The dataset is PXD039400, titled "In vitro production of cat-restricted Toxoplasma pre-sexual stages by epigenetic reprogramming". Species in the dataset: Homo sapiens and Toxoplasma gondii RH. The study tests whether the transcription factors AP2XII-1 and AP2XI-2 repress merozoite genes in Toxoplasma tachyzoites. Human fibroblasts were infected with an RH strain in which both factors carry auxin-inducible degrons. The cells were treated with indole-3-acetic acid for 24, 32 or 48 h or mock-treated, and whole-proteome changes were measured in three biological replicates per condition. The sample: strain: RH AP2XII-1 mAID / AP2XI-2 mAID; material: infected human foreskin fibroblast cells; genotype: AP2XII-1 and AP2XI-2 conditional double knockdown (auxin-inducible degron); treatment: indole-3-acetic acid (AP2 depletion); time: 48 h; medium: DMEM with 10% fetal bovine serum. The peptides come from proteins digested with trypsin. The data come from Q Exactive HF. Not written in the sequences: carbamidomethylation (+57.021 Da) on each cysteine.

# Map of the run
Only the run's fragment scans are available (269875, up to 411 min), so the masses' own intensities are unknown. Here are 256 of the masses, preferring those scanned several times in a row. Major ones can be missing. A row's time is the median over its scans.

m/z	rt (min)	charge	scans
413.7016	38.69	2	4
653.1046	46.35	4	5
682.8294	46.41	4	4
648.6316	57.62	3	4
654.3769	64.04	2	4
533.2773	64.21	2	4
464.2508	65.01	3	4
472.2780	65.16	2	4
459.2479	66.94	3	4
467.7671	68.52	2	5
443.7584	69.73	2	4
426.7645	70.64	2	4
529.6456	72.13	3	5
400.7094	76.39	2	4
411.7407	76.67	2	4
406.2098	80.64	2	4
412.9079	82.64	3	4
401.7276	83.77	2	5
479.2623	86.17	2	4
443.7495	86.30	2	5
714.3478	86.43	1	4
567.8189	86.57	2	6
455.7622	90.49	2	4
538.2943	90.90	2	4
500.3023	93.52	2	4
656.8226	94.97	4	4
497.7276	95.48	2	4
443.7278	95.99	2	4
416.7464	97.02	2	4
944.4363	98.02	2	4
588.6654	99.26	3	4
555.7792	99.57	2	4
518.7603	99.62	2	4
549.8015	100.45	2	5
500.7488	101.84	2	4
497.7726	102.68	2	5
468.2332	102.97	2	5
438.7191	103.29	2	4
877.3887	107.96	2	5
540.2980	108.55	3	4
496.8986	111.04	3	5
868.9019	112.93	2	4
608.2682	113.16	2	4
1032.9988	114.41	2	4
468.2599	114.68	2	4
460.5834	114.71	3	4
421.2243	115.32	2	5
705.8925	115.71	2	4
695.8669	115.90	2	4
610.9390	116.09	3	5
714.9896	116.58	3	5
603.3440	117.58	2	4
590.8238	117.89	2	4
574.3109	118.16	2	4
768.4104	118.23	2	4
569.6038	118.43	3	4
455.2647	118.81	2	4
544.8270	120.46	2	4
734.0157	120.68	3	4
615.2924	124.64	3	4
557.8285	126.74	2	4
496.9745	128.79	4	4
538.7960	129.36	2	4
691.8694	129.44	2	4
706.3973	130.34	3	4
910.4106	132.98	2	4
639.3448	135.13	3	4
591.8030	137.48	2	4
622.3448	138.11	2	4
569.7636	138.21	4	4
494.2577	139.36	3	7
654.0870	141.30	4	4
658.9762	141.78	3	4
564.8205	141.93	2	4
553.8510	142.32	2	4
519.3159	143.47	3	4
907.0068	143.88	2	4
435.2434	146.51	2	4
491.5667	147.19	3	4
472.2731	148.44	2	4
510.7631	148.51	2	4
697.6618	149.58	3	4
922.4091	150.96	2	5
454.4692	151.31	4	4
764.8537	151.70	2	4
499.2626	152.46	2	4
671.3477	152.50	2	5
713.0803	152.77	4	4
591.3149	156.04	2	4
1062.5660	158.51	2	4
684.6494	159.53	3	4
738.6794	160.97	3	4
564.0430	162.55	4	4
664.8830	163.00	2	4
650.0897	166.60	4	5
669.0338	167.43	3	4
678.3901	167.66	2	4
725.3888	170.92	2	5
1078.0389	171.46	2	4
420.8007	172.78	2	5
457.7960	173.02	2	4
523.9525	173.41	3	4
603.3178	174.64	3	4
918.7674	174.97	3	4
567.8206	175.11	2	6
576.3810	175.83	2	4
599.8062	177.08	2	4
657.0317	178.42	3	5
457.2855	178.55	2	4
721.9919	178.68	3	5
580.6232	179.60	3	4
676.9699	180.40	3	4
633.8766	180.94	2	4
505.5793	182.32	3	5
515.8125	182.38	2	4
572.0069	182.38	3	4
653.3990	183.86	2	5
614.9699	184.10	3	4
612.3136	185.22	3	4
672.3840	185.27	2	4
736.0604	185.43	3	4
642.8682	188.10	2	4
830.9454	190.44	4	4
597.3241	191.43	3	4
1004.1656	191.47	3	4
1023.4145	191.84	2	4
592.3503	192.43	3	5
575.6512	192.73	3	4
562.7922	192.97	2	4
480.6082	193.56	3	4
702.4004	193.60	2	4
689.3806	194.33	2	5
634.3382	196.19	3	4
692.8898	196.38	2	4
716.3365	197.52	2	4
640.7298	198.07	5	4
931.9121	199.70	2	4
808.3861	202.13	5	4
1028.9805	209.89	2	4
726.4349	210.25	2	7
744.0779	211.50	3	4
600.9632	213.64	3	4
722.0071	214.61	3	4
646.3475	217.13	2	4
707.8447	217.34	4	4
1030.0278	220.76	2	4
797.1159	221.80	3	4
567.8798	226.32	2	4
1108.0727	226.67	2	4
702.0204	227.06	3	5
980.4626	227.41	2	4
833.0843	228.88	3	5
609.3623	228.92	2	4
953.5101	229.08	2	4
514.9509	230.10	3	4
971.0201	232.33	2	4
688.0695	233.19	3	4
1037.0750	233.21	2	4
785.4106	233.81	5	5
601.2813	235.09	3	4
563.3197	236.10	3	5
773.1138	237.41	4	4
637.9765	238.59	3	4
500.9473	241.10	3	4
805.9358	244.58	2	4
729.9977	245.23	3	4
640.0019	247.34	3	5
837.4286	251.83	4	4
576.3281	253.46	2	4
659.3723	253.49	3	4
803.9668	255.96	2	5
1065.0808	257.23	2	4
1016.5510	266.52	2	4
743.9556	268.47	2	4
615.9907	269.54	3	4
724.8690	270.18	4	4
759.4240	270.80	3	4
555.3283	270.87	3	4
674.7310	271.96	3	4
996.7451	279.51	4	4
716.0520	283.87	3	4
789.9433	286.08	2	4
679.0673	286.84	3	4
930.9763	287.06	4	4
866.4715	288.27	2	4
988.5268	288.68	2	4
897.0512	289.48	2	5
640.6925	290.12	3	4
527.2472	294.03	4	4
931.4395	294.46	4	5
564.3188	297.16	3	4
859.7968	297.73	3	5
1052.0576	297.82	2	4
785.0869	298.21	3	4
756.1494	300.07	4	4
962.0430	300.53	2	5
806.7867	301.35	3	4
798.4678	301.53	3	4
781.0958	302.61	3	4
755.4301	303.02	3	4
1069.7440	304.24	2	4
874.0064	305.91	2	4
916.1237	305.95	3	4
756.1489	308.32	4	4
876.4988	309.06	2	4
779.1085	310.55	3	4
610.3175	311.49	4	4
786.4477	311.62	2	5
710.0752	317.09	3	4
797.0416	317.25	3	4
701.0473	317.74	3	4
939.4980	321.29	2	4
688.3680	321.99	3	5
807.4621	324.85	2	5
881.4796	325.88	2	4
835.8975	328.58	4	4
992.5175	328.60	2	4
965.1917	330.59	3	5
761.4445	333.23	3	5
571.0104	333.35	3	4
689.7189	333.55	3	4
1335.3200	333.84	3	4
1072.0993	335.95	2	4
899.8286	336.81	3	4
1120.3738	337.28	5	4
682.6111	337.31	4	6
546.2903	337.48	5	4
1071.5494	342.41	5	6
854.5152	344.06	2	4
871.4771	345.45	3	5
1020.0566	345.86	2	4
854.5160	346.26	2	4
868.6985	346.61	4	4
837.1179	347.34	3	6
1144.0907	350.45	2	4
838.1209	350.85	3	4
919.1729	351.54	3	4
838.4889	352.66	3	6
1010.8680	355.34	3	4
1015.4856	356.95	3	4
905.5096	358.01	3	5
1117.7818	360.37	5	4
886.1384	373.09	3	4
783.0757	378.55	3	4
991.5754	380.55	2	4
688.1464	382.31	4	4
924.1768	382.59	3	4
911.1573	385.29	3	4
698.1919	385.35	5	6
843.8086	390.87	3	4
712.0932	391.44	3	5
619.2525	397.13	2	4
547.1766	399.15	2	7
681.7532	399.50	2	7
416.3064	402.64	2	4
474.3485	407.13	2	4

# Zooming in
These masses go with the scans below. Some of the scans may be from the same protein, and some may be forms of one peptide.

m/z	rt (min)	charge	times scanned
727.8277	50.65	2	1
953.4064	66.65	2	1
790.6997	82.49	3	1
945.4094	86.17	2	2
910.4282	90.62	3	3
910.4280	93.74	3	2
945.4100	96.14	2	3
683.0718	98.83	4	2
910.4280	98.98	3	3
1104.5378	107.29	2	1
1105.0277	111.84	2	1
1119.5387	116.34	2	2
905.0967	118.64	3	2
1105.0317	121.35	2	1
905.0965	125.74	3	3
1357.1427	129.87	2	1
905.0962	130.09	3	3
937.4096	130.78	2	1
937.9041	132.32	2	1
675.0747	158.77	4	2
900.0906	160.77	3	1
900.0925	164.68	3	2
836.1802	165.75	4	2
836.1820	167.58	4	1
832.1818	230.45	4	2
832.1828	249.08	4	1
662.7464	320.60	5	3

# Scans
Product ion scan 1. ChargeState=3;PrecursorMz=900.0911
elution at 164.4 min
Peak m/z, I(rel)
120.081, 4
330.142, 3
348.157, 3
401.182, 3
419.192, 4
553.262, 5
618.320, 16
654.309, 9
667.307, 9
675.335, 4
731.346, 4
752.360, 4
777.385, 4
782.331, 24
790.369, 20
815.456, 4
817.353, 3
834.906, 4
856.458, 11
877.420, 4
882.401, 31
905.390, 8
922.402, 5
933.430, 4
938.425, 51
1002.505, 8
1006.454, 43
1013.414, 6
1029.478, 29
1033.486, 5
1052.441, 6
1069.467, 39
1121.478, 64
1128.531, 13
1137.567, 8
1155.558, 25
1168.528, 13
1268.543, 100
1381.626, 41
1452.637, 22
Labelled peaks: 553.262 -> y4 | 667.307 -> y5 | 782.331 -> y6 | 938.425 -> y8 | 1069.467 -> y9 | 1168.528 -> y10 | 1155.558 -> b11 | 1052.441 -> y9-NH3 | 1137.567 -> b11-H2O | 654.309 -> int(PPKDDT) | 120.081 -> immonium F
Proposed sequence: VIMSAPPKDDTPMFVMGVN[Deamidated]NDQYK (high)

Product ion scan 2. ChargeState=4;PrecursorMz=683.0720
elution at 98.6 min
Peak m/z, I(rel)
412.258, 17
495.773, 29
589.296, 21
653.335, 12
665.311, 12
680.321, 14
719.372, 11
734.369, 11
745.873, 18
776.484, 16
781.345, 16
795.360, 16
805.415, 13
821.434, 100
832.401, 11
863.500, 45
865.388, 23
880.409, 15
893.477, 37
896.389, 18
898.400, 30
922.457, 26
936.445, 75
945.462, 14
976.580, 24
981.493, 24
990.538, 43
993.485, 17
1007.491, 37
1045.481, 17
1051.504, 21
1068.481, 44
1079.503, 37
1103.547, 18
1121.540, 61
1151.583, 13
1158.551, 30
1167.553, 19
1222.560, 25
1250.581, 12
Labelled peaks: 781.345 -> y6 | 880.409 -> y7 | 1068.481 -> y9 | 1167.553 -> y10
Proposed sequence: VIM[Oxidation]SAPPKDDTPM[Oxidation]FVMGVNNDQYK (low)

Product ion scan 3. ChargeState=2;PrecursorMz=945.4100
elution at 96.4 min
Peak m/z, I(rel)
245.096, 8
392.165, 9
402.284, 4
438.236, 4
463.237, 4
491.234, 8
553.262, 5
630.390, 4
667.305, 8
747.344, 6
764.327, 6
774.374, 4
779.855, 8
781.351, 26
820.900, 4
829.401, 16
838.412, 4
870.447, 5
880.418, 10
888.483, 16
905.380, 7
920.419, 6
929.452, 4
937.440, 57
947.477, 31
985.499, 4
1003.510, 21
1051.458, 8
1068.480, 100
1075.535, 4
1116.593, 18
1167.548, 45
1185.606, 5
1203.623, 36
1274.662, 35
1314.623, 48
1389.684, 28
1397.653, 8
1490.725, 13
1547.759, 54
Labelled peaks: 438.236 -> y3 | 553.262 -> y4 | 667.305 -> y5 | 781.351 -> y6 | 880.418 -> y7 | 937.440 -> y8 | 1068.480 -> y9 | 1167.548 -> y10 | 1314.623 -> y11 | 779.855 -> y13(2+) | 764.327 -> y6-NH3 | 920.419 -> y8-NH3 | 1051.458 -> y9-NH3 | 1397.653 -> y12-CH4SO | 245.096 -> int(PM[Oxidation]) | 392.165 -> int(PM[Oxidation]F) | 491.234 -> int(PM[Oxidation]FV)
Proposed sequence: DDTPM[Oxidation]FVMGVNNDQYK (very high)

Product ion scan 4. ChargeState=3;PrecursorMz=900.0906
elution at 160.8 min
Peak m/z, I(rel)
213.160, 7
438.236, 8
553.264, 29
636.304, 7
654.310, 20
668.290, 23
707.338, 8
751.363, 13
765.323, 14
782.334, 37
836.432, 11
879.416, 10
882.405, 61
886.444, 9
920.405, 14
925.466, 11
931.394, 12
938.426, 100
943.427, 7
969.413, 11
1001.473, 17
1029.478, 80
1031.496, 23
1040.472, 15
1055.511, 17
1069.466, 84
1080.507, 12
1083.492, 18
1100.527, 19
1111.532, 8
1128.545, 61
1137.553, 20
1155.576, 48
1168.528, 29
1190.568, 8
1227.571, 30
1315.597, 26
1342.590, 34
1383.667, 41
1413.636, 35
Same precursor as scan 1, but 4 min earlier. A modification may sit on another residue here, which would move the fragments between the two sites. Recurring here: scan 1's b11, y4, y6, y8, y9 and y10.
Labelled peaks: 438.236 -> y3 | 553.264 -> y4 | 668.290 -> y5 | 782.334 -> y6 | 938.426 -> y8 | 1069.466 -> y9 | 1168.528 -> y10 | 1315.597 -> y11 | 213.160 -> b2 | 1155.576 -> b11 | 1383.667 -> b13 | 920.405 -> y8-H2O | 654.310 -> int(PPKDDT)
Proposed sequence: VIMSAPPKDDTPMFVMGVNN[Deamidated]DQYK (high)

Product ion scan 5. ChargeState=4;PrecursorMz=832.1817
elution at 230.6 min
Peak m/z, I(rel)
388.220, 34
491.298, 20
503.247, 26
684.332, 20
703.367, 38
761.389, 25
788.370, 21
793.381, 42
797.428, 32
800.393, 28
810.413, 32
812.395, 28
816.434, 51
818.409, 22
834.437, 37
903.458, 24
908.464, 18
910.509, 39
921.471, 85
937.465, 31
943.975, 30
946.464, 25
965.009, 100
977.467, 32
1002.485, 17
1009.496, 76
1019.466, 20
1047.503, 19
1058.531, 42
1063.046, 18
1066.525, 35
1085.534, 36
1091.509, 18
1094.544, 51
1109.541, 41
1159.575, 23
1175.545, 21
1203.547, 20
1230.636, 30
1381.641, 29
Labelled peaks: 388.220 -> y4 | 503.247 -> y5 | 703.367 -> y7 | 816.434 -> y8 | 1058.531 -> y10 | 1230.636 -> y12 | 793.381 -> y15(2+) | 943.975 -> y18(2+) | 1009.496 -> y19(2+) | 1094.544 -> y21(2+) | 797.428 -> b7 | 910.509 -> b8 | 761.389 -> y15-CH4SO(2+) | 1085.534 -> y21-H2O(2+)
Proposed sequence: IVHDKFGIVEGLMTTVHAM[Oxidation]TANQLTVDGPSK (high)

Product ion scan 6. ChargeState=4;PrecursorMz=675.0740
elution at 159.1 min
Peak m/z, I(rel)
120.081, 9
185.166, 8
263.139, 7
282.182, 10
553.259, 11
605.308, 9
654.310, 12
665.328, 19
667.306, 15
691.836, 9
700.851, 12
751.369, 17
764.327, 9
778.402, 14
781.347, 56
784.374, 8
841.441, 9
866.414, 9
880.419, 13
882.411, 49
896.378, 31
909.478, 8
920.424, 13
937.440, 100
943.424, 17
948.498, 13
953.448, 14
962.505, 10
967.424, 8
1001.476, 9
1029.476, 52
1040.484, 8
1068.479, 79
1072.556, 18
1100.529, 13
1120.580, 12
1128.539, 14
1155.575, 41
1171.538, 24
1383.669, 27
Against scan 4, the neutral mass is about 0.98 Da lighter. Recurring here: scan 4's b11, b13 and y4. Shifted by that mass: scan 4's y5 to 667.306, y6 to 781.347, y8 to 937.440, y9 to 1068.479.
Labelled peaks: 553.259 -> y4 | 667.306 -> y5 | 781.347 -> y6 | 880.419 -> y7 | 937.440 -> y8 | 1068.479 -> y9 | 1155.575 -> b11 | 1383.669 -> b13 | 764.327 -> y6-NH3 | 185.166 -> a2 | 654.310 -> int(PPKDDT) | 120.081 -> immonium F
Proposed sequence: VIMSAPPKDDTPMFVMGVNNDQYK (high)

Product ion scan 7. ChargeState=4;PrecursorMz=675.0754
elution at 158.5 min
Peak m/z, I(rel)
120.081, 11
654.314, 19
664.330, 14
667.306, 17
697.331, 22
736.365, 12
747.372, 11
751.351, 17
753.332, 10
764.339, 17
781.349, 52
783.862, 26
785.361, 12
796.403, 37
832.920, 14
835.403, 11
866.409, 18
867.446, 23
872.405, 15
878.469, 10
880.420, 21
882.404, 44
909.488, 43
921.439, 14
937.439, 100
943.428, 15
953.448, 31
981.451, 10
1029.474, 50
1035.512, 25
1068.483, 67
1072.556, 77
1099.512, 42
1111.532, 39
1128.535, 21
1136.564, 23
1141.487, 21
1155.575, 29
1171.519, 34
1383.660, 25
The same precursor as scan 6. The peaks in common include that scan's b11, b13, y5, y6, y7, y8 and y9.
Labelled peaks: 667.306 -> y5 | 781.349 -> y6 | 880.420 -> y7 | 937.439 -> y8 | 1068.483 -> y9 | 785.361 -> y21(3+) | 1155.575 -> b11 | 1383.660 -> b13 | 872.405 -> b16-NH3(2+) | 654.314 -> int(PPKDDT) | 120.081 -> immonium F
Proposed sequence: VIMSAPPKDDTPMFVMGVNNDQYK (high)
Looks chimeric with: NYYLVMEVYR, charge 2, m/z 675.33; its peaks: 697.331 -> y5 | 796.403 -> y6 | 909.488 -> y7 | 1072.556 -> y8

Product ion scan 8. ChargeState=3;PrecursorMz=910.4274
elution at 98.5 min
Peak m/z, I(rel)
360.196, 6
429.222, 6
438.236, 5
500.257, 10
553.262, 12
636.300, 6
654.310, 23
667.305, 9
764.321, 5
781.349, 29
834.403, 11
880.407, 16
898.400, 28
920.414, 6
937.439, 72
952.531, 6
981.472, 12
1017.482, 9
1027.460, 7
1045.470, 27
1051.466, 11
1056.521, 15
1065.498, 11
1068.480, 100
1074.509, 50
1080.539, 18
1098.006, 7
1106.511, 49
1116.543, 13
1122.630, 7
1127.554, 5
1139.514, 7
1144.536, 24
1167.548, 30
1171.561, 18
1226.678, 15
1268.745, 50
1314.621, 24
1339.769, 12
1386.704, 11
Against scan 7, this peptide measures about 31.99 Da heavier. Shared peaks include that scan's y5, y6, y8 and y9.
Labelled peaks: 438.236 -> y3 | 553.262 -> y4 | 667.305 -> y5 | 781.349 -> y6 | 937.439 -> y8 | 1068.480 -> y9 | 1167.548 -> y10 | 1314.621 -> y11 | 1106.511 -> y19(2+) | 360.196 -> b3 | 1171.561 -> b11 | 764.321 -> y6-NH3 | 920.414 -> y8-NH3 | 1074.509 -> y19-CH4SO(2+) | 429.222 -> b4-H2O | 500.257 -> b5-H2O | 654.310 -> int(PPKDDT)
Proposed sequence: VIM[Oxidation]SAPPKDDTPM[Oxidation]FVMGVNNDQYK (very high)

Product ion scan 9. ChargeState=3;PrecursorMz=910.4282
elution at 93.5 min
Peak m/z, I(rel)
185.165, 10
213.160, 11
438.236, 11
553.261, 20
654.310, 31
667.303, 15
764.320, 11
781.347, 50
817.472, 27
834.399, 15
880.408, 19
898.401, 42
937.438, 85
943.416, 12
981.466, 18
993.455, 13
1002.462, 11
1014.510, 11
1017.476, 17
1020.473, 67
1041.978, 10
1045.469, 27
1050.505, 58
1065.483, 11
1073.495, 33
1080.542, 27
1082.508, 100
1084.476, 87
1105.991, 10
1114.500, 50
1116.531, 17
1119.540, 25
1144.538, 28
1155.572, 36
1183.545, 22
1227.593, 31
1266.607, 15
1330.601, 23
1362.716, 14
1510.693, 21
Same precursor as scan 8, but 5 min earlier. A modification may sit on another residue here, which would move the fragments between the two sites. Shared peaks include that scan's y3, y4, y5, y6 and y8.
Labelled peaks: 438.236 -> y3 | 553.261 -> y4 | 667.303 -> y5 | 781.347 -> y6 | 880.408 -> y7 | 937.438 -> y8 | 1084.476 -> y9 | 1183.545 -> y10 | 1330.601 -> y11 | 1114.500 -> y19(2+) | 213.160 -> b2 | 1155.572 -> b11 | 764.320 -> y6-NH3 | 1020.473 -> y9-CH4SO | 1119.540 -> y10-CH4SO | 1266.607 -> y11-CH4SO | 1510.693 -> y13-CH4SO | 1082.508 -> y19-CH4SO(2+) | 1105.991 -> y19-NH3(2+) | 185.165 -> a2 | 654.310 -> int(PPKDDT)
Proposed sequence: VIMSAPPKDDTPM[Oxidation]FVM[Oxidation]GVNNDQYK (very high)

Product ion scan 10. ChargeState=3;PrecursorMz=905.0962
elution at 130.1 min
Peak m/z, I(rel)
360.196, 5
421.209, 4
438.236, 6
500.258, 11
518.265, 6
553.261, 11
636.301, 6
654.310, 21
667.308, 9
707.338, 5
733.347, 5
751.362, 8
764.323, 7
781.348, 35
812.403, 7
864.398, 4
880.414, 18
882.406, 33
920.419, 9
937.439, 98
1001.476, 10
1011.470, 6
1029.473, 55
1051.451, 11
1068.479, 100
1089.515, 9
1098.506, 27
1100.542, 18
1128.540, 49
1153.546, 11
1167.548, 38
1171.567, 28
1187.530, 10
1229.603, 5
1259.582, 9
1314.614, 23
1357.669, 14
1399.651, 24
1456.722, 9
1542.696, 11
Compared with scan 8, this peptide measures about 15.99 Da lighter. The peaks in common include scan 8's y3, y4, y5, y6, y8, y9, y10 and y11. Shifted by that mass, divided by the ion's charge: scan 8's y19(2+) to 1098.506.
Labelled peaks: 438.236 -> y3 | 553.261 -> y4 | 667.308 -> y5 | 781.348 -> y6 | 880.414 -> y7 | 937.439 -> y8 | 1068.479 -> y9 | 1167.548 -> y10 | 1314.614 -> y11 | 1542.696 -> y13 | 1098.506 -> y19(2+) | 360.196 -> b3 | 518.265 -> b5 | 1171.567 -> b11 | 1399.651 -> b13 | 421.209 -> y3-NH3 | 764.323 -> y6-NH3 | 920.419 -> y8-NH3 | 1051.451 -> y9-NH3 | 500.258 -> b5-H2O | 1153.546 -> b11-H2O | 654.310 -> int(PPKDDT)
Proposed sequence: VIM[Oxidation]SAPPKDDTPMFVMGVNNDQYK (very high)

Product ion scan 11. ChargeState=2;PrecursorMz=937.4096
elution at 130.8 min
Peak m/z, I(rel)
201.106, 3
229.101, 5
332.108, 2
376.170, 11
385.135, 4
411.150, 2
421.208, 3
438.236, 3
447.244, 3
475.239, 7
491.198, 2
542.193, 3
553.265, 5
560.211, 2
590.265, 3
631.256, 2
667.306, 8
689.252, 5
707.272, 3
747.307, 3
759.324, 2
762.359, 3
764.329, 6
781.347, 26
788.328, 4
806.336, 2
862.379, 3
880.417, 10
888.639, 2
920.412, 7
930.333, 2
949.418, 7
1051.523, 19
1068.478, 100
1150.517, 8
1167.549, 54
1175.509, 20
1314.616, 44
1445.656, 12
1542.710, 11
Compared with scan 3, the neutral mass is about 16.00 Da lighter. The peaks in common include that scan's y3, y4, y5, y6, y7, y9, y10 and y11.
Labelled peaks: 438.236 -> y3 | 553.265 -> y4 | 667.306 -> y5 | 781.347 -> y6 | 880.417 -> y7 | 1068.478 -> y9 | 1167.549 -> y10 | 1314.616 -> y11 | 1445.656 -> y12 | 1542.710 -> y13 | 332.108 -> b3 | 707.272 -> b6 | 806.336 -> b7 | 421.208 -> y3-NH3 | 764.329 -> y6-NH3 | 920.412 -> y8-NH3 | 1150.517 -> y10-NH3 | 411.150 -> b4-H2O | 542.193 -> b5-H2O | 788.328 -> b7-H2O | 201.106 -> int(PM-CO) | 229.101 -> int(PM) | 376.170 -> int(PMF) | 475.239 -> int(PMFV)
Proposed sequence: DDTPMFVMGVNNDQYK (very high)

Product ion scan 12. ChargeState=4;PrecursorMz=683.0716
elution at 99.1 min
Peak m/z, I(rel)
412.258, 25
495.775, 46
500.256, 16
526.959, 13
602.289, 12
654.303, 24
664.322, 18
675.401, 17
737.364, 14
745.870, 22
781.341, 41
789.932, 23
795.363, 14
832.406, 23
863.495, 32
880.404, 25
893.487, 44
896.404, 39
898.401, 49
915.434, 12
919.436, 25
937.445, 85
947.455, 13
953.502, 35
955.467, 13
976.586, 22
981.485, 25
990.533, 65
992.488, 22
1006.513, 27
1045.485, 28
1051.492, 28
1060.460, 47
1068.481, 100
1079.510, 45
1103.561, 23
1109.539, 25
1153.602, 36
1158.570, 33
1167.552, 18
The same neutral mass as scan 8, at another charge. Shared peaks include that scan's y6, y8, y9 and y10.
Labelled peaks: 781.341 -> y6 | 880.404 -> y7 | 937.445 -> y8 | 1068.481 -> y9 | 1167.552 -> y10 | 919.436 -> y8-H2O | 500.256 -> b5-H2O
Proposed sequence: VIM[Oxidation]SAPPKDDTPM[Oxidation]FVMGVNNDQYK (low)

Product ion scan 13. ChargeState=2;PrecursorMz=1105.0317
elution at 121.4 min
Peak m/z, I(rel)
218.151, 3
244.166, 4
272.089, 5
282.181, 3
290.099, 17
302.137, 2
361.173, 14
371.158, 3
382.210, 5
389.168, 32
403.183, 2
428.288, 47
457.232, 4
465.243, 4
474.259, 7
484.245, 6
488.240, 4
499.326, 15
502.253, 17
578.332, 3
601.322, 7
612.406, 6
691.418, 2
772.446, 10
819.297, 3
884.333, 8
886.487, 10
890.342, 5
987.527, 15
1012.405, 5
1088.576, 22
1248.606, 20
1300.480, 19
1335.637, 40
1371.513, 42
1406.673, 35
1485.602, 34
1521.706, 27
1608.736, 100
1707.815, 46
Labelled peaks: 218.151 -> y2 | 428.288 -> y4 | 499.326 -> y5 | 612.406 -> y6 | 772.446 -> y7 | 886.487 -> y8 | 987.527 -> y9 | 1088.576 -> y10 | 1248.606 -> y11 | 1335.637 -> y12 | 1406.673 -> y13 | 1521.706 -> y14 | 1608.736 -> y15 | 1707.815 -> y16 | 290.099 -> b3 | 389.168 -> b4 | 502.253 -> b5 | 601.322 -> b6 | 272.089 -> b3-H2O | 371.158 -> b4-H2O | 484.245 -> b5-H2O | 361.173 -> a4 | 474.259 -> a5 | 282.181 -> int(LAP) | 302.137 -> int(SDV)
Proposed sequence: SSDVIVSN[Deamidated]ASCTTNCLAPLAK (very high)

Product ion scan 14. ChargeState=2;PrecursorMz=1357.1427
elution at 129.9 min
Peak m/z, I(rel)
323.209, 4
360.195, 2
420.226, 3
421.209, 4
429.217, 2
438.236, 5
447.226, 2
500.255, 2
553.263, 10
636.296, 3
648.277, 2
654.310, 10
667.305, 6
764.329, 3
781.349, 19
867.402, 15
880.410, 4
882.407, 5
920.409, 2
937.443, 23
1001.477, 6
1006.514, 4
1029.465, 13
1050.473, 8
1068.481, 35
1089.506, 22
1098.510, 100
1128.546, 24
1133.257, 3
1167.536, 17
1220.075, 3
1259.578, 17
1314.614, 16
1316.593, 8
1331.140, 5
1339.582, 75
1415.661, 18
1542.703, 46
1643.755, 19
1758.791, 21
The same neutral mass as scan 10, at another charge and at about the same time. Shared peaks include scan 10's y6, y7, y8, y9, y10, y11, y13 and y19(2+).
Labelled peaks: 438.236 -> y3 | 553.263 -> y4 | 667.305 -> y5 | 781.349 -> y6 | 880.410 -> y7 | 937.443 -> y8 | 1068.481 -> y9 | 1167.536 -> y10 | 1314.614 -> y11 | 1542.703 -> y13 | 1643.755 -> y14 | 1758.791 -> y15 | 1098.510 -> y19(2+) | 360.195 -> b3 | 447.226 -> b4 | 420.226 -> y3-H2O | 421.209 -> y3-NH3 | 764.329 -> y6-NH3 | 920.409 -> y8-NH3 | 1050.473 -> y9-H2O | 1089.506 -> y19-H2O(2+) | 429.217 -> b4-H2O | 500.255 -> b5-H2O | 1006.514 -> b10-CH4SO | 323.209 -> int(PPK) | 654.310 -> int(PPKDDT)
Proposed sequence: VIM[Oxidation]SAPPKDDTPMFVMGVNNDQYK (very high)

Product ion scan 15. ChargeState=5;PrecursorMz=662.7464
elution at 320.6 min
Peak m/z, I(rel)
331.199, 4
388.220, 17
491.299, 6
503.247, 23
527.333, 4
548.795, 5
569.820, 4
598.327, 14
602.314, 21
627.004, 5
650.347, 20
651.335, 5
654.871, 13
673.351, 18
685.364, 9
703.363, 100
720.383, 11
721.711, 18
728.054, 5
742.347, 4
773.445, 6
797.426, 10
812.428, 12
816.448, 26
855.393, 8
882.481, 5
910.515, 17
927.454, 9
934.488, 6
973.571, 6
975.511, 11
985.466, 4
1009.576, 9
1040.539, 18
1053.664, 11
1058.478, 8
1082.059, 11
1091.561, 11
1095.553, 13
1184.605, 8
Against scan 5, the neutral mass is about 16.00 Da lighter. The peaks in common include that scan's b7, b8, y4, y5, y7 and y8.
Labelled peaks: 331.199 -> y3 | 388.220 -> y4 | 503.247 -> y5 | 602.314 -> y6 | 703.363 -> y7 | 816.448 -> y8 | 797.426 -> b7 | 910.515 -> b8 | 1009.576 -> b9 | 569.820 -> b10(2+) | 598.327 -> b11(2+) | 654.871 -> b12(2+) | 720.383 -> b13(2+) | 650.347 -> b18(3+) | 1040.539 -> b19(2+) | 685.364 -> y7-H2O | 927.454 -> y18-NH3(2+) | 812.428 -> b15-H2O(2+) | 1082.059 -> b20-H2O(2+)
Proposed sequence: IVHDKFGIVEGLMTTVHAMTANQLTVDGPSK (very high)

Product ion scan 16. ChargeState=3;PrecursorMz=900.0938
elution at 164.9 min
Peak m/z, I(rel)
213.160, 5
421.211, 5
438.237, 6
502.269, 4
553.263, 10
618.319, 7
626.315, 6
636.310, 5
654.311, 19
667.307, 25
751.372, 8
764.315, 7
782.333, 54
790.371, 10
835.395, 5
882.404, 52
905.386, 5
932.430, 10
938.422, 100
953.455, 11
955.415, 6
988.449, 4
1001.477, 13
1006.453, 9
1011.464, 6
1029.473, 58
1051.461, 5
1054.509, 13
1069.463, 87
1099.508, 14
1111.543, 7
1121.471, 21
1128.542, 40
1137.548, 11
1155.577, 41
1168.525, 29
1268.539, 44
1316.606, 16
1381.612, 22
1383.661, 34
Same precursor as scan 1. Shared peaks include that scan's b11, y4, y5, y6, y8, y9 and y10.
Labelled peaks: 438.237 -> y3 | 553.263 -> y4 | 667.307 -> y5 | 782.333 -> y6 | 938.422 -> y8 | 1069.463 -> y9 | 1168.525 -> y10 | 213.160 -> b2 | 502.269 -> b5 | 1155.577 -> b11 | 1383.661 -> b13 | 421.211 -> y3-NH3 | 764.315 -> y6-H2O | 1051.461 -> y9-H2O | 1137.548 -> b11-H2O | 654.311 -> int(PPKDDT)
Proposed sequence: VIMSAPPKDDTPMFVMGVN[Deamidated]NDQYK (high)

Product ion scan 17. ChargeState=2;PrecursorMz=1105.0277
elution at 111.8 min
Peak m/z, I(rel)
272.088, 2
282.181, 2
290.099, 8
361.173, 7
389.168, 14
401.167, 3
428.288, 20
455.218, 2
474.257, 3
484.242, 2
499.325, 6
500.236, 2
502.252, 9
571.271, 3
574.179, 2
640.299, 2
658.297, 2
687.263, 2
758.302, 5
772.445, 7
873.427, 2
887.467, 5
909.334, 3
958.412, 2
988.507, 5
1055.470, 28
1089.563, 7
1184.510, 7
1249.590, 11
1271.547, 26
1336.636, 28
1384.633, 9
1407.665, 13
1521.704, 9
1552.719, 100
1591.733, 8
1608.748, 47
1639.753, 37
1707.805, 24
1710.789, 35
The same precursor as scan 13, but 10 min earlier. A modification may sit on another residue here, which would move the fragments between the two sites. Shared peaks include that scan's b4, b5, y4, y5, y7, y14, y15 and y16.
Labelled peaks: 428.288 -> y4 | 499.325 -> y5 | 772.445 -> y7 | 887.467 -> y8 | 988.507 -> y9 | 1089.563 -> y10 | 1249.590 -> y11 | 1336.636 -> y12 | 1407.665 -> y13 | 1521.704 -> y14 | 1608.748 -> y15 | 1707.805 -> y16 | 290.099 -> b3 | 389.168 -> b4 | 502.252 -> b5 | 873.427 -> b9 | 272.088 -> b3-H2O | 484.242 -> b5-H2O | 361.173 -> a4 | 474.257 -> a5 | 282.181 -> int(LAP)
Proposed sequence: SSDVIVSNASCTTN[Deamidated]CLAPLAK (very high)

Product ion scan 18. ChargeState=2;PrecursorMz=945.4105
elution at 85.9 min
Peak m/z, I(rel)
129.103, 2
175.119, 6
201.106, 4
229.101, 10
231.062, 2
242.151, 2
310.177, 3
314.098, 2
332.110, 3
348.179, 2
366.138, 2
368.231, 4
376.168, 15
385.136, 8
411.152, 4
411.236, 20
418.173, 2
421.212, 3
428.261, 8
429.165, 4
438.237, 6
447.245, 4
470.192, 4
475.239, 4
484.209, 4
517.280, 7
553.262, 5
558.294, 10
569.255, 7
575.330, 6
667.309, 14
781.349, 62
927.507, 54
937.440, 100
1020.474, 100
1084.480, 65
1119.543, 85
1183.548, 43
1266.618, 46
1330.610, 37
Same precursor as scan 3, but 10 min earlier. A modification may sit on another residue here, which would move the fragments between the two sites. Recurring here: scan 3's y3, y4, y5, y6 and y8.
Labelled peaks: 310.177 -> y2 | 438.237 -> y3 | 553.262 -> y4 | 667.309 -> y5 | 781.349 -> y6 | 937.440 -> y8 | 1084.480 -> y9 | 1183.548 -> y10 | 1330.610 -> y11 | 231.062 -> b2 | 332.110 -> b3 | 429.165 -> b4 | 129.103 -> y1-H2O | 421.212 -> y3-NH3 | 1020.474 -> y9-CH4SO | 1119.543 -> y10-CH4SO | 1266.618 -> y11-CH4SO | 314.098 -> b3-H2O | 411.152 -> b4-H2O | 201.106 -> int(PM-CO) | 229.101 -> int(PM) | 376.168 -> int(PMF) | 475.239 -> int(PMFV)
Proposed sequence: DDTPMFVM[Oxidation]GVNNDQYK (very high)

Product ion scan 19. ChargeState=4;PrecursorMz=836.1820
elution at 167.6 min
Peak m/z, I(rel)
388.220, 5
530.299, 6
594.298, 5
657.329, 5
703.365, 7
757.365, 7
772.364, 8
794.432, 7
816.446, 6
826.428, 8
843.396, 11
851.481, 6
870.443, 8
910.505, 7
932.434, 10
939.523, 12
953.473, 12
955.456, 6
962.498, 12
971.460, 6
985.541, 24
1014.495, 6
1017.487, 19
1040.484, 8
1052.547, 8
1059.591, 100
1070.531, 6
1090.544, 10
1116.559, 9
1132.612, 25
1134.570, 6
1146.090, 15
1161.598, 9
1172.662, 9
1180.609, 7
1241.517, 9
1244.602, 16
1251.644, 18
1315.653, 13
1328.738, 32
Against scan 5, the neutral mass is about 16.00 Da heavier. Shared peaks include scan 5's y4, y7 and y8. Shifted by that mass, divided by the ion's charge: scan 5's y19(2+) to 1017.487.
Labelled peaks: 388.220 -> y4 | 703.365 -> y7 | 816.446 -> y8 | 1017.487 -> y19(2+)
Proposed sequence: IVHDKFGIVEGLM[Oxidation]TTVHAM[Oxidation]TANQLTVDGPSK (low)

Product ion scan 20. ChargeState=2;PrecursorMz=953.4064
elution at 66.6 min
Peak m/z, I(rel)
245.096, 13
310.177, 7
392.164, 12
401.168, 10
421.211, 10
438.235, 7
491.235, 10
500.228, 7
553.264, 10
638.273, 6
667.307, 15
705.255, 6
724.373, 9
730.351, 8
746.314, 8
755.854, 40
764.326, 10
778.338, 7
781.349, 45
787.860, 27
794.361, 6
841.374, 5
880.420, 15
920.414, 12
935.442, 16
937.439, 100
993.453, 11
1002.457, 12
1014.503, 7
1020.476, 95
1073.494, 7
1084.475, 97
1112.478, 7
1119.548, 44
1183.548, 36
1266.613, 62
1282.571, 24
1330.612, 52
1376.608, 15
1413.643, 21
Relative to scan 18, the neutral mass is about 15.99 Da heavier. Shared peaks include that scan's y3, y4, y5, y6, y8, y9, y10 and y11.
Labelled peaks: 310.177 -> y2 | 438.235 -> y3 | 553.264 -> y4 | 667.307 -> y5 | 781.349 -> y6 | 880.420 -> y7 | 937.439 -> y8 | 1084.475 -> y9 | 1183.548 -> y10 | 1330.612 -> y11 | 787.860 -> y13(2+) | 421.211 -> y3-NH3 | 764.326 -> y6-NH3 | 920.414 -> y8-NH3 | 1020.476 -> y9-CH4SO | 1119.548 -> y10-CH4SO | 1266.613 -> y11-CH4SO | 1413.643 -> y12-CH4SO | 755.854 -> y13-CH4SO(2+) | 705.255 -> b6-H2O | 245.096 -> int(PM[Oxidation]) | 392.164 -> int(PM[Oxidation]F) | 491.235 -> int(PM[Oxidation]FV) | 638.273 -> int(PM[Oxidation]FVM[Oxidation])
Proposed sequence: DDTPM[Oxidation]FVM[Oxidation]GVNNDQYK (very high)

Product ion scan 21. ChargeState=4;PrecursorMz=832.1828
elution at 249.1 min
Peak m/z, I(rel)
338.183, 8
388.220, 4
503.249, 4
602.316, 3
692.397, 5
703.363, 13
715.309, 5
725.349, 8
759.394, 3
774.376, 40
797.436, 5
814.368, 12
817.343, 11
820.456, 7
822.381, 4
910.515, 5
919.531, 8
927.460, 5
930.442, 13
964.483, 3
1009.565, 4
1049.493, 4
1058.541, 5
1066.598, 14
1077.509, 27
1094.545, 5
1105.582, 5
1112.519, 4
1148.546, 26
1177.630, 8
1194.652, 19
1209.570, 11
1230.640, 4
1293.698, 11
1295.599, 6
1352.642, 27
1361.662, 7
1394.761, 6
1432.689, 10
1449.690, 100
The same precursor as scan 5, but 19 min later. A modification may sit on another residue here, which would move the fragments between the two sites. The peaks in common include that scan's b7, b8, y4, y5, y7, y10, y12 and y21(2+).
Labelled peaks: 388.220 -> y4 | 503.249 -> y5 | 602.316 -> y6 | 703.363 -> y7 | 1058.541 -> y10 | 1230.640 -> y12 | 1361.662 -> y13 | 1432.689 -> y14 | 1094.545 -> y21(2+) | 797.436 -> b7 | 910.515 -> b8 | 1009.565 -> b9 | 927.460 -> y9-NH3 | 1177.630 -> b11-H2O
Proposed sequence: IVHDKFGIVEGLM[Oxidation]TTVHAMTANQLTVDGPSK (moderate); or IVHDKFGIVEGLMTTVHAM[Oxidation]TANQLTVDGPSK (very low)
These differ only in where the modification sits.

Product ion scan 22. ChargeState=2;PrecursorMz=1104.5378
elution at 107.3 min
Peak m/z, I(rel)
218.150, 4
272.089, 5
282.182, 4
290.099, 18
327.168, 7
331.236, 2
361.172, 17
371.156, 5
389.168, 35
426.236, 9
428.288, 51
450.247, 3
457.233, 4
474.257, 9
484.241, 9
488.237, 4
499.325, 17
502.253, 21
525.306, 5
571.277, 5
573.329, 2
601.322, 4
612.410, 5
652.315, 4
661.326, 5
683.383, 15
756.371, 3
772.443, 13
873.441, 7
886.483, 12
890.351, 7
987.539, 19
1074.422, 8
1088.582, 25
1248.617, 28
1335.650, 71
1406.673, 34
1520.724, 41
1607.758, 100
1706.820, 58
Compared with scan 17, this peptide measures about 0.98 Da lighter. Recurring here: scan 17's b3, b4, b5, b9, y4, y5 and y7. Moved by the same mass: scan 17's y8 to 886.483, y9 to 987.539, y10 to 1088.582, y11 to 1248.617, y12 to 1335.650.
Labelled peaks: 218.150 -> y2 | 331.236 -> y3 | 428.288 -> y4 | 499.325 -> y5 | 612.410 -> y6 | 772.443 -> y7 | 886.483 -> y8 | 987.539 -> y9 | 1088.582 -> y10 | 1248.617 -> y11 | 1335.650 -> y12 | 1406.673 -> y13 | 1520.724 -> y14 | 1607.758 -> y15 | 1706.820 -> y16 | 290.099 -> b3 | 389.168 -> b4 | 502.253 -> b5 | 601.322 -> b6 | 873.441 -> b9 | 272.089 -> b3-H2O | 371.156 -> b4-H2O | 484.241 -> b5-H2O | 361.172 -> a4 | 474.257 -> a5 | 573.329 -> a6 | 282.182 -> int(LAP)
Proposed sequence: SSDVIVSNASCTTNCLAPLAK (very high)

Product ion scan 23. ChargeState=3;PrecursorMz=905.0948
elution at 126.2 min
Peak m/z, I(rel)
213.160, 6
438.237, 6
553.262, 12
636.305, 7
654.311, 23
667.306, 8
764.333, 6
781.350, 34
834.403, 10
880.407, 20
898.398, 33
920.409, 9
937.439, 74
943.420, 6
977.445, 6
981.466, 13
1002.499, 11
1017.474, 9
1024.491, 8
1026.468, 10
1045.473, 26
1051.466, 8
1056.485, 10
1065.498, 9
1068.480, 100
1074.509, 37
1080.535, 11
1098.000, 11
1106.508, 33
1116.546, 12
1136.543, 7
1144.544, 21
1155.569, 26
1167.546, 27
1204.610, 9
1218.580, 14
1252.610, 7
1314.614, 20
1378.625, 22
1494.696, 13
The same precursor as scan 10, but 4 min earlier. A modification may sit on another residue here, which would move the fragments between the two sites. The peaks in common include that scan's y3, y4, y5, y6, y8, y9, y10 and y11.
Labelled peaks: 438.237 -> y3 | 553.262 -> y4 | 667.306 -> y5 | 781.350 -> y6 | 937.439 -> y8 | 1068.480 -> y9 | 1167.546 -> y10 | 1314.614 -> y11 | 1106.508 -> y19(2+) | 213.160 -> b2 | 1155.569 -> b11 | 920.409 -> y8-NH3 | 1074.509 -> y19-CH4SO(2+) | 1098.000 -> y19-NH3(2+) | 654.311 -> int(PPKDDT)
Proposed sequence: VIMSAPPKDDTPM[Oxidation]FVMGVNNDQYK (very high)

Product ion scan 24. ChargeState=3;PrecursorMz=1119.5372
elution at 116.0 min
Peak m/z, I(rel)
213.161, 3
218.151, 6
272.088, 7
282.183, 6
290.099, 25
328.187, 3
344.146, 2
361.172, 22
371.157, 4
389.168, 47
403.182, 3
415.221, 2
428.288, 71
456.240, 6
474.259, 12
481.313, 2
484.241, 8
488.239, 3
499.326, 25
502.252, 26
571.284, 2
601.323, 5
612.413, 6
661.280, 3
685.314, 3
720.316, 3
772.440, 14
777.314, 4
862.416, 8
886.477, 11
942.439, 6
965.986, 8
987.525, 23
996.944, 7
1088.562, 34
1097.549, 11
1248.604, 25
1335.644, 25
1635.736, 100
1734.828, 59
Against scan 22, this peptide measures about 1148.53 Da heavier. Recurring here: that scan's y5, y6, y7, y8, y9, y10, y11 and y12.
Labelled peaks: 218.151 -> y2 | 428.288 -> y4 | 499.326 -> y5 | 612.413 -> y6 | 772.440 -> y7 | 886.477 -> y8 | 987.525 -> y9 | 1088.562 -> y10 | 1248.604 -> y11 | 1335.644 -> y12 | 272.088 -> int(SSD-H2O) | 282.183 -> int(LAP) | 290.099 -> int(SSD) | 328.187 -> int(DVI) | 389.168 -> int(SSDV) | 415.221 -> int(SDVI)
Proposed sequence: VMGVNNDQYKSSDVIVSNASCTTNCLAPLAK (high)

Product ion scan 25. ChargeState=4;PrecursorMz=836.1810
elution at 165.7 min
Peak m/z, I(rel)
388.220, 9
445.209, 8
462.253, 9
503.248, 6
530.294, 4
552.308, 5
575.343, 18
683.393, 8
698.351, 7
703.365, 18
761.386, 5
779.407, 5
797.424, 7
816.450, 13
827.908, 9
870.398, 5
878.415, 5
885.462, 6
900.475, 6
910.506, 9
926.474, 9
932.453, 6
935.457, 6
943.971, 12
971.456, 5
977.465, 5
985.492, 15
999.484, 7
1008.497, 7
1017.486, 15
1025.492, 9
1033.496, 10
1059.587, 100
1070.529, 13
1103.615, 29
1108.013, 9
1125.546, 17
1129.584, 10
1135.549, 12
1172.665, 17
Against scan 5, the neutral mass is about 16.00 Da heavier. Shared peaks include scan 5's b7, b8, y4, y5, y7, y8 and y18(2+). Shifted by that mass, divided by the ion's charge: scan 5's y19(2+) to 1017.486.
Labelled peaks: 388.220 -> y4 | 503.248 -> y5 | 703.365 -> y7 | 816.450 -> y8 | 1129.584 -> y11 | 943.971 -> y18(2+) | 1017.486 -> y19(2+) | 797.424 -> b7 | 910.506 -> b8 | 985.492 -> b27(3+) | 935.457 -> y18-NH3(2+)
Proposed sequence: IVHDKFGIVEGLM[Oxidation]TTVHAM[Oxidation]TANQLTVDGPSK (high)

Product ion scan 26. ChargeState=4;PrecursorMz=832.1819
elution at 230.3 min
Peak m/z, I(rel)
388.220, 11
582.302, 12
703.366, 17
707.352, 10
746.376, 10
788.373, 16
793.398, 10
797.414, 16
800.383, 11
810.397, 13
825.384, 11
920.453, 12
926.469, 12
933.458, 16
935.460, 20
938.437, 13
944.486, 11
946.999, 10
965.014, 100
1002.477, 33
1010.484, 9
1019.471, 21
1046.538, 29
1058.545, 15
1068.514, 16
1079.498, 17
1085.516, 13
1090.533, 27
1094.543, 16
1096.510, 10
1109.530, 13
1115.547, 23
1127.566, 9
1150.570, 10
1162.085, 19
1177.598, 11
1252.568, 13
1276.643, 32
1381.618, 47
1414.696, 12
Labelled peaks: 388.220 -> y4 | 703.366 -> y7 | 944.486 -> y9 | 1058.545 -> y10 | 793.398 -> y15(2+) | 1094.543 -> y21(2+) | 935.460 -> y18-NH3(2+) | 1085.516 -> y21-H2O(2+) | 1150.570 -> y22-NH3(2+) | 1090.533 -> b20-NH3(2+)
Proposed sequence: IVHDKFGIVEGLMTTVHAM[Oxidation]TANQLTVDGPSK (low); or IVHDKFGIVEGLM[Oxidation]TTVHAMTANQLTVDGPSK (very low)
These differ only in where the modification sits.

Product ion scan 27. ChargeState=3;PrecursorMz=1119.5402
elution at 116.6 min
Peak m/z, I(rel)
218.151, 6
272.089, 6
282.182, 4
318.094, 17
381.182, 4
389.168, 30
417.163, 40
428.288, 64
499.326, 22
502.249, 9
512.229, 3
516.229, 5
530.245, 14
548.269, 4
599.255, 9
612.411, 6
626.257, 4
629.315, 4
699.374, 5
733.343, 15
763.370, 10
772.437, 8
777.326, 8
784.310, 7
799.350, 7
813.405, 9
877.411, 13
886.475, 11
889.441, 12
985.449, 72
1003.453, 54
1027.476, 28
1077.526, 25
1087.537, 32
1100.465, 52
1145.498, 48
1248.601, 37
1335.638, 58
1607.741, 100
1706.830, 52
The same precursor as scan 24. Recurring here: scan 24's y2, y4, y5, y6, y7, y8, y11 and y12.
Labelled peaks: 218.151 -> y2 | 428.288 -> y4 | 499.326 -> y5 | 612.411 -> y6 | 772.437 -> y7 | 886.475 -> y8 | 1248.601 -> y11 | 1335.638 -> y12 | 1607.741 -> y15 | 1706.830 -> y16 | 282.182 -> int(LAP) | 389.168 -> int(SSDV)
Proposed sequence: VMGVNNDQYKSSDVIVSNASCTTNCLAPLAK (high)

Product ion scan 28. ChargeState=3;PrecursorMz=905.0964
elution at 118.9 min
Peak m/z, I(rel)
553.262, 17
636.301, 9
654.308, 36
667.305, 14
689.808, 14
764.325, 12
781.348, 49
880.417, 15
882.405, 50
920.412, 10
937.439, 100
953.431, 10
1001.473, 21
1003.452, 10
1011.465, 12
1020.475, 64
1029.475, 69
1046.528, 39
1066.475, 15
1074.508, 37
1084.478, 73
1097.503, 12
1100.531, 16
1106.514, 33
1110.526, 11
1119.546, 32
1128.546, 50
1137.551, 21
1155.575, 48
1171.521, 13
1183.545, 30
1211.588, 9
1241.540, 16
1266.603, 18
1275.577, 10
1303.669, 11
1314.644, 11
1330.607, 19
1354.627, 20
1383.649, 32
The same precursor as scan 10, but 11 min earlier. A modification may sit on another residue here, which would move the fragments between the two sites. Shared peaks include scan 10's y4, y5, y6, y7 and y8.
Labelled peaks: 553.262 -> y4 | 667.305 -> y5 | 781.348 -> y6 | 880.417 -> y7 | 937.439 -> y8 | 1084.478 -> y9 | 1183.545 -> y10 | 1330.607 -> y11 | 1106.514 -> y19(2+) | 1155.575 -> b11 | 764.325 -> y6-NH3 | 920.412 -> y8-NH3 | 1020.475 -> y9-CH4SO | 1119.546 -> y10-CH4SO | 1074.508 -> y19-CH4SO(2+) | 1097.503 -> y19-H2O(2+) | 1137.551 -> b11-H2O | 1275.577 -> b23-NH3(2+) | 654.308 -> int(PPKDDT)
Proposed sequence: VIMSAPPKDDTPMFVM[Oxidation]GVNNDQYK (high)

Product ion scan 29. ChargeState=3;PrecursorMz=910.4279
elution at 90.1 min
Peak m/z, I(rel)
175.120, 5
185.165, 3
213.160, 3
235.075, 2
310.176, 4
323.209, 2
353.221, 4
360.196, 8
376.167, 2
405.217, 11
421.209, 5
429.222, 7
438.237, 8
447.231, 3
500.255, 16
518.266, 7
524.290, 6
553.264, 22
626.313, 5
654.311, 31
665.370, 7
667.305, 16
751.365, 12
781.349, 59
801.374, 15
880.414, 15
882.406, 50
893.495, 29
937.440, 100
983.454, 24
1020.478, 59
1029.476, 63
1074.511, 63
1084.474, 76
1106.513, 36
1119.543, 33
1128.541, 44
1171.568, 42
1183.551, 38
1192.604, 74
The same precursor as scan 9, but 3 min earlier. A modification may sit on another residue here, which would move the fragments between the two sites. Recurring here: scan 9's y3, y4, y5, y6, y7, y8, y9 and y10.
Labelled peaks: 310.176 -> y2 | 438.237 -> y3 | 553.264 -> y4 | 667.305 -> y5 | 781.349 -> y6 | 880.414 -> y7 | 937.440 -> y8 | 1084.474 -> y9 | 1183.551 -> y10 | 1106.513 -> y19(2+) | 213.160 -> b2 | 360.196 -> b3 | 447.231 -> b4 | 518.266 -> b5 | 1171.568 -> b11 | 421.209 -> y3-NH3 | 1020.478 -> y9-CH4SO | 1119.543 -> y10-CH4SO | 1074.511 -> y19-CH4SO(2+) | 429.222 -> b4-H2O | 500.255 -> b5-H2O | 185.165 -> a2 | 235.075 -> int(M[Oxidation]S) | 323.209 -> int(PPK) | 376.167 -> int(PMF) | 654.311 -> int(PPKDDT)
Proposed sequence: VIM[Oxidation]SAPPKDDTPMFVM[Oxidation]GVNNDQYK (very high)

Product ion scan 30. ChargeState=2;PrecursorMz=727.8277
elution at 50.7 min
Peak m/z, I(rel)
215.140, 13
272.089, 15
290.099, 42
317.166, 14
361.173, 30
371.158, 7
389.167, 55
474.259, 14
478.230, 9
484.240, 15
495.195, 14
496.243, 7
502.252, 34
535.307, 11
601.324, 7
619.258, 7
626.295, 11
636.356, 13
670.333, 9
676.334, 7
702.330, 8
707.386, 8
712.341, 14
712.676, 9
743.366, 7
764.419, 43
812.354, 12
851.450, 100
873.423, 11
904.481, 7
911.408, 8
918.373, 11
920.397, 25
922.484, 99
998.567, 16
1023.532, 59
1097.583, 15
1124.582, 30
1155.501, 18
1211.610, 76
Against scan 22, this peptide measures about 753.42 Da lighter. The peaks in common include that scan's b3, b4, b5, b6 and b9. Moved by the same mass: scan 22's y11 to 495.195 (y4 here).
Labelled peaks: 495.195 -> y4 | 290.099 -> b3 | 389.167 -> b4 | 502.252 -> b5 | 601.324 -> b6 | 873.423 -> b9 | 272.089 -> b3-H2O | 371.158 -> b4-H2O | 484.240 -> b5-H2O | 670.333 -> b7-H2O | 361.173 -> a4 | 474.259 -> a5
Proposed sequence: SSDVIVSNASCTTN (high)

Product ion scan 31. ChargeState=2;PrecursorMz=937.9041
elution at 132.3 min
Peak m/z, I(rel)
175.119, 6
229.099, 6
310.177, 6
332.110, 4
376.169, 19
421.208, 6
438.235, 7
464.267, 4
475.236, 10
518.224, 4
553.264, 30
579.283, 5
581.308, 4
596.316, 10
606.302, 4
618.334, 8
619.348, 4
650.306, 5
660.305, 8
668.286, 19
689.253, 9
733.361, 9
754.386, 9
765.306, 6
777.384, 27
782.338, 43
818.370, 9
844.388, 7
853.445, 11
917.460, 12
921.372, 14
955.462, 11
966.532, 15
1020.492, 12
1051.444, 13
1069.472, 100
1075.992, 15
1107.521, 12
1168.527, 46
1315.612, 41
Compared with scan 11, this peptide measures about 0.99 Da heavier. Recurring here: that scan's b3, y3 and y4. Shifted by that mass: scan 11's y5 to 668.286, y6 to 782.338, y9 to 1069.472, y10 to 1168.527, y11 to 1315.612.
Labelled peaks: 310.177 -> y2 | 438.235 -> y3 | 553.264 -> y4 | 668.286 -> y5 | 782.338 -> y6 | 1069.472 -> y9 | 1168.527 -> y10 | 1315.612 -> y11 | 332.110 -> b3 | 421.208 -> y3-NH3 | 765.306 -> y6-NH3 | 1051.444 -> y9-H2O | 689.253 -> b6-H2O | 376.169 -> int(PMF) | 475.236 -> int(PMFV)
Proposed sequence: DDTPMFVMGVNN[Deamidated]DQYK (high)

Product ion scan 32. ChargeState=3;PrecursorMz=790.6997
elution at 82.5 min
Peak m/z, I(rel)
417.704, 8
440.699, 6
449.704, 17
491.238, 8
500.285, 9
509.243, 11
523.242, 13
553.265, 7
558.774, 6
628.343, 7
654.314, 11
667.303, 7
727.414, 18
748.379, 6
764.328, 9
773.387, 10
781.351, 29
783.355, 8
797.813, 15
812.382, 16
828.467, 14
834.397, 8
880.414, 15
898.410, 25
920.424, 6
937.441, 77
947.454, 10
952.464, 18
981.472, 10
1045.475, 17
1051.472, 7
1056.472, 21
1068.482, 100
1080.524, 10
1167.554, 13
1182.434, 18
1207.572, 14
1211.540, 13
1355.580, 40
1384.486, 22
Relative to scan 23, this peptide measures about 343.19 Da lighter. Shared peaks include scan 23's y4, y5, y6, y8, y9 and y10. Moved by the same mass: scan 23's b11 to 812.382 (b8 here).
Labelled peaks: 553.265 -> y4 | 667.303 -> y5 | 781.351 -> y6 | 880.414 -> y7 | 937.441 -> y8 | 1068.482 -> y9 | 1167.554 -> y10 | 812.382 -> b8 | 1056.472 -> b10 | 764.328 -> y6-NH3 | 920.424 -> y8-NH3 | 491.238 -> int(PM[Oxidation]FV) | 654.314 -> int(PPKDDT)
Proposed sequence: SAPPKDDTPM[Oxidation]FVMGVNNDQYK (high)

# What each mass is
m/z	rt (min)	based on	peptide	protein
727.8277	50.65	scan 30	SSDVIVSNASCTTN	Glyceraldehyde-3-phosphate dehydrogenase (A0A125YJ41)
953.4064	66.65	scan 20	DDTPM[Oxidation]FVM[Oxidation]GVNNDQYK	Glyceraldehyde-3-phosphate dehydrogenase (A0A125YJ41)
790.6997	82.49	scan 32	SAPPKDDTPM[Oxidation]FVMGVNNDQYK	Glyceraldehyde-3-phosphate dehydrogenase (A0A125YJ41)
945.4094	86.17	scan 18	DDTPMFVM[Oxidation]GVNNDQYK	Glyceraldehyde-3-phosphate dehydrogenase (A0A125YJ41)
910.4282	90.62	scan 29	VIM[Oxidation]SAPPKDDTPMFVM[Oxidation]GVNNDQYK	Glyceraldehyde-3-phosphate dehydrogenase (A0A125YJ41)
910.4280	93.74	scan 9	VIMSAPPKDDTPM[Oxidation]FVM[Oxidation]GVNNDQYK	Glyceraldehyde-3-phosphate dehydrogenase (A0A125YJ41)
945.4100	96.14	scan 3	DDTPM[Oxidation]FVMGVNNDQYK	Glyceraldehyde-3-phosphate dehydrogenase (A0A125YJ41)
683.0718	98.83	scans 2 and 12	VIM[Oxidation]SAPPKDDTPM[Oxidation]FVMGVNNDQYK (uncertain)	Glyceraldehyde-3-phosphate dehydrogenase (A0A125YJ41), if the peptide is right
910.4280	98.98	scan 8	VIM[Oxidation]SAPPKDDTPM[Oxidation]FVMGVNNDQYK	Glyceraldehyde-3-phosphate dehydrogenase (A0A125YJ41)
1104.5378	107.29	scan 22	SSDVIVSNASCTTNCLAPLAK	Glyceraldehyde-3-phosphate dehydrogenase (A0A125YJ41)
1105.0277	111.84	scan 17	SSDVIVSNASCTTN[Deamidated]CLAPLAK	Glyceraldehyde-3-phosphate dehydrogenase (A0A125YJ41)
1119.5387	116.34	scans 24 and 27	VMGVNNDQYKSSDVIVSNASCTTNCLAPLAK	Glyceraldehyde-3-phosphate dehydrogenase (A0A125YJ41)
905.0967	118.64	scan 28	VIMSAPPKDDTPMFVM[Oxidation]GVNNDQYK	Glyceraldehyde-3-phosphate dehydrogenase (A0A125YJ41)
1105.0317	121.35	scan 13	SSDVIVSN[Deamidated]ASCTTNCLAPLAK	Glyceraldehyde-3-phosphate dehydrogenase (A0A125YJ41)
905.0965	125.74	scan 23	VIMSAPPKDDTPM[Oxidation]FVMGVNNDQYK	Glyceraldehyde-3-phosphate dehydrogenase (A0A125YJ41)
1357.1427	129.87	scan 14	VIM[Oxidation]SAPPKDDTPMFVMGVNNDQYK	Glyceraldehyde-3-phosphate dehydrogenase (A0A125YJ41)
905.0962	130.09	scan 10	VIM[Oxidation]SAPPKDDTPMFVMGVNNDQYK	Glyceraldehyde-3-phosphate dehydrogenase (A0A125YJ41)
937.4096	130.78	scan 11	DDTPMFVMGVNNDQYK	Glyceraldehyde-3-phosphate dehydrogenase (A0A125YJ41)
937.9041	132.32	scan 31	DDTPMFVMGVNN[Deamidated]DQYK	Glyceraldehyde-3-phosphate dehydrogenase (A0A125YJ41)
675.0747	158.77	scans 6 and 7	VIMSAPPKDDTPMFVMGVNNDQYK	Glyceraldehyde-3-phosphate dehydrogenase (A0A125YJ41)
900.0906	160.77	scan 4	VIMSAPPKDDTPMFVMGVNN[Deamidated]DQYK	Glyceraldehyde-3-phosphate dehydrogenase (A0A125YJ41)
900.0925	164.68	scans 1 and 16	VIMSAPPKDDTPMFVMGVN[Deamidated]NDQYK	Glyceraldehyde-3-phosphate dehydrogenase (A0A125YJ41)
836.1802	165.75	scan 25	IVHDKFGIVEGLM[Oxidation]TTVHAM[Oxidation]TANQLTVDGPSK	Glyceraldehyde-3-phosphate dehydrogenase (A0A125YJ41)
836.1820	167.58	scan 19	IVHDKFGIVEGLM[Oxidation]TTVHAM[Oxidation]TANQLTVDGPSK (uncertain)	Glyceraldehyde-3-phosphate dehydrogenase (A0A125YJ41), if the peptide is right
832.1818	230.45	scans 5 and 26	IVHDKFGIVEGLMTTVHAM[Oxidation]TANQLTVDGPSK	Glyceraldehyde-3-phosphate dehydrogenase (A0A125YJ41)
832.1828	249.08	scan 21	IVHDKFGIVEGLM[Oxidation]TTVHAMTANQLTVDGPSK (site uncertain)	Glyceraldehyde-3-phosphate dehydrogenase (A0A125YJ41)
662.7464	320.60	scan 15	IVHDKFGIVEGLMTTVHAMTANQLTVDGPSK	Glyceraldehyde-3-phosphate dehydrogenase (A0A125YJ41)

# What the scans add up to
- Scans 1, 3, 4, 5, 6, 7, 8, 9, 10, 11, 13, 14, 15, 16, 17, 18, 20, 21, 22, 23, 24, 25, 27, 28, 29, 30, 31 and 32: 7 peptides of Glyceraldehyde-3-phosphate dehydrogenase (TGVEG_289690, A0A125YJ41, Toxoplasma gondii). These scans cover residues 267-342 of its 489 residues. Scans 2, 12, 19 and 26 may belong here too.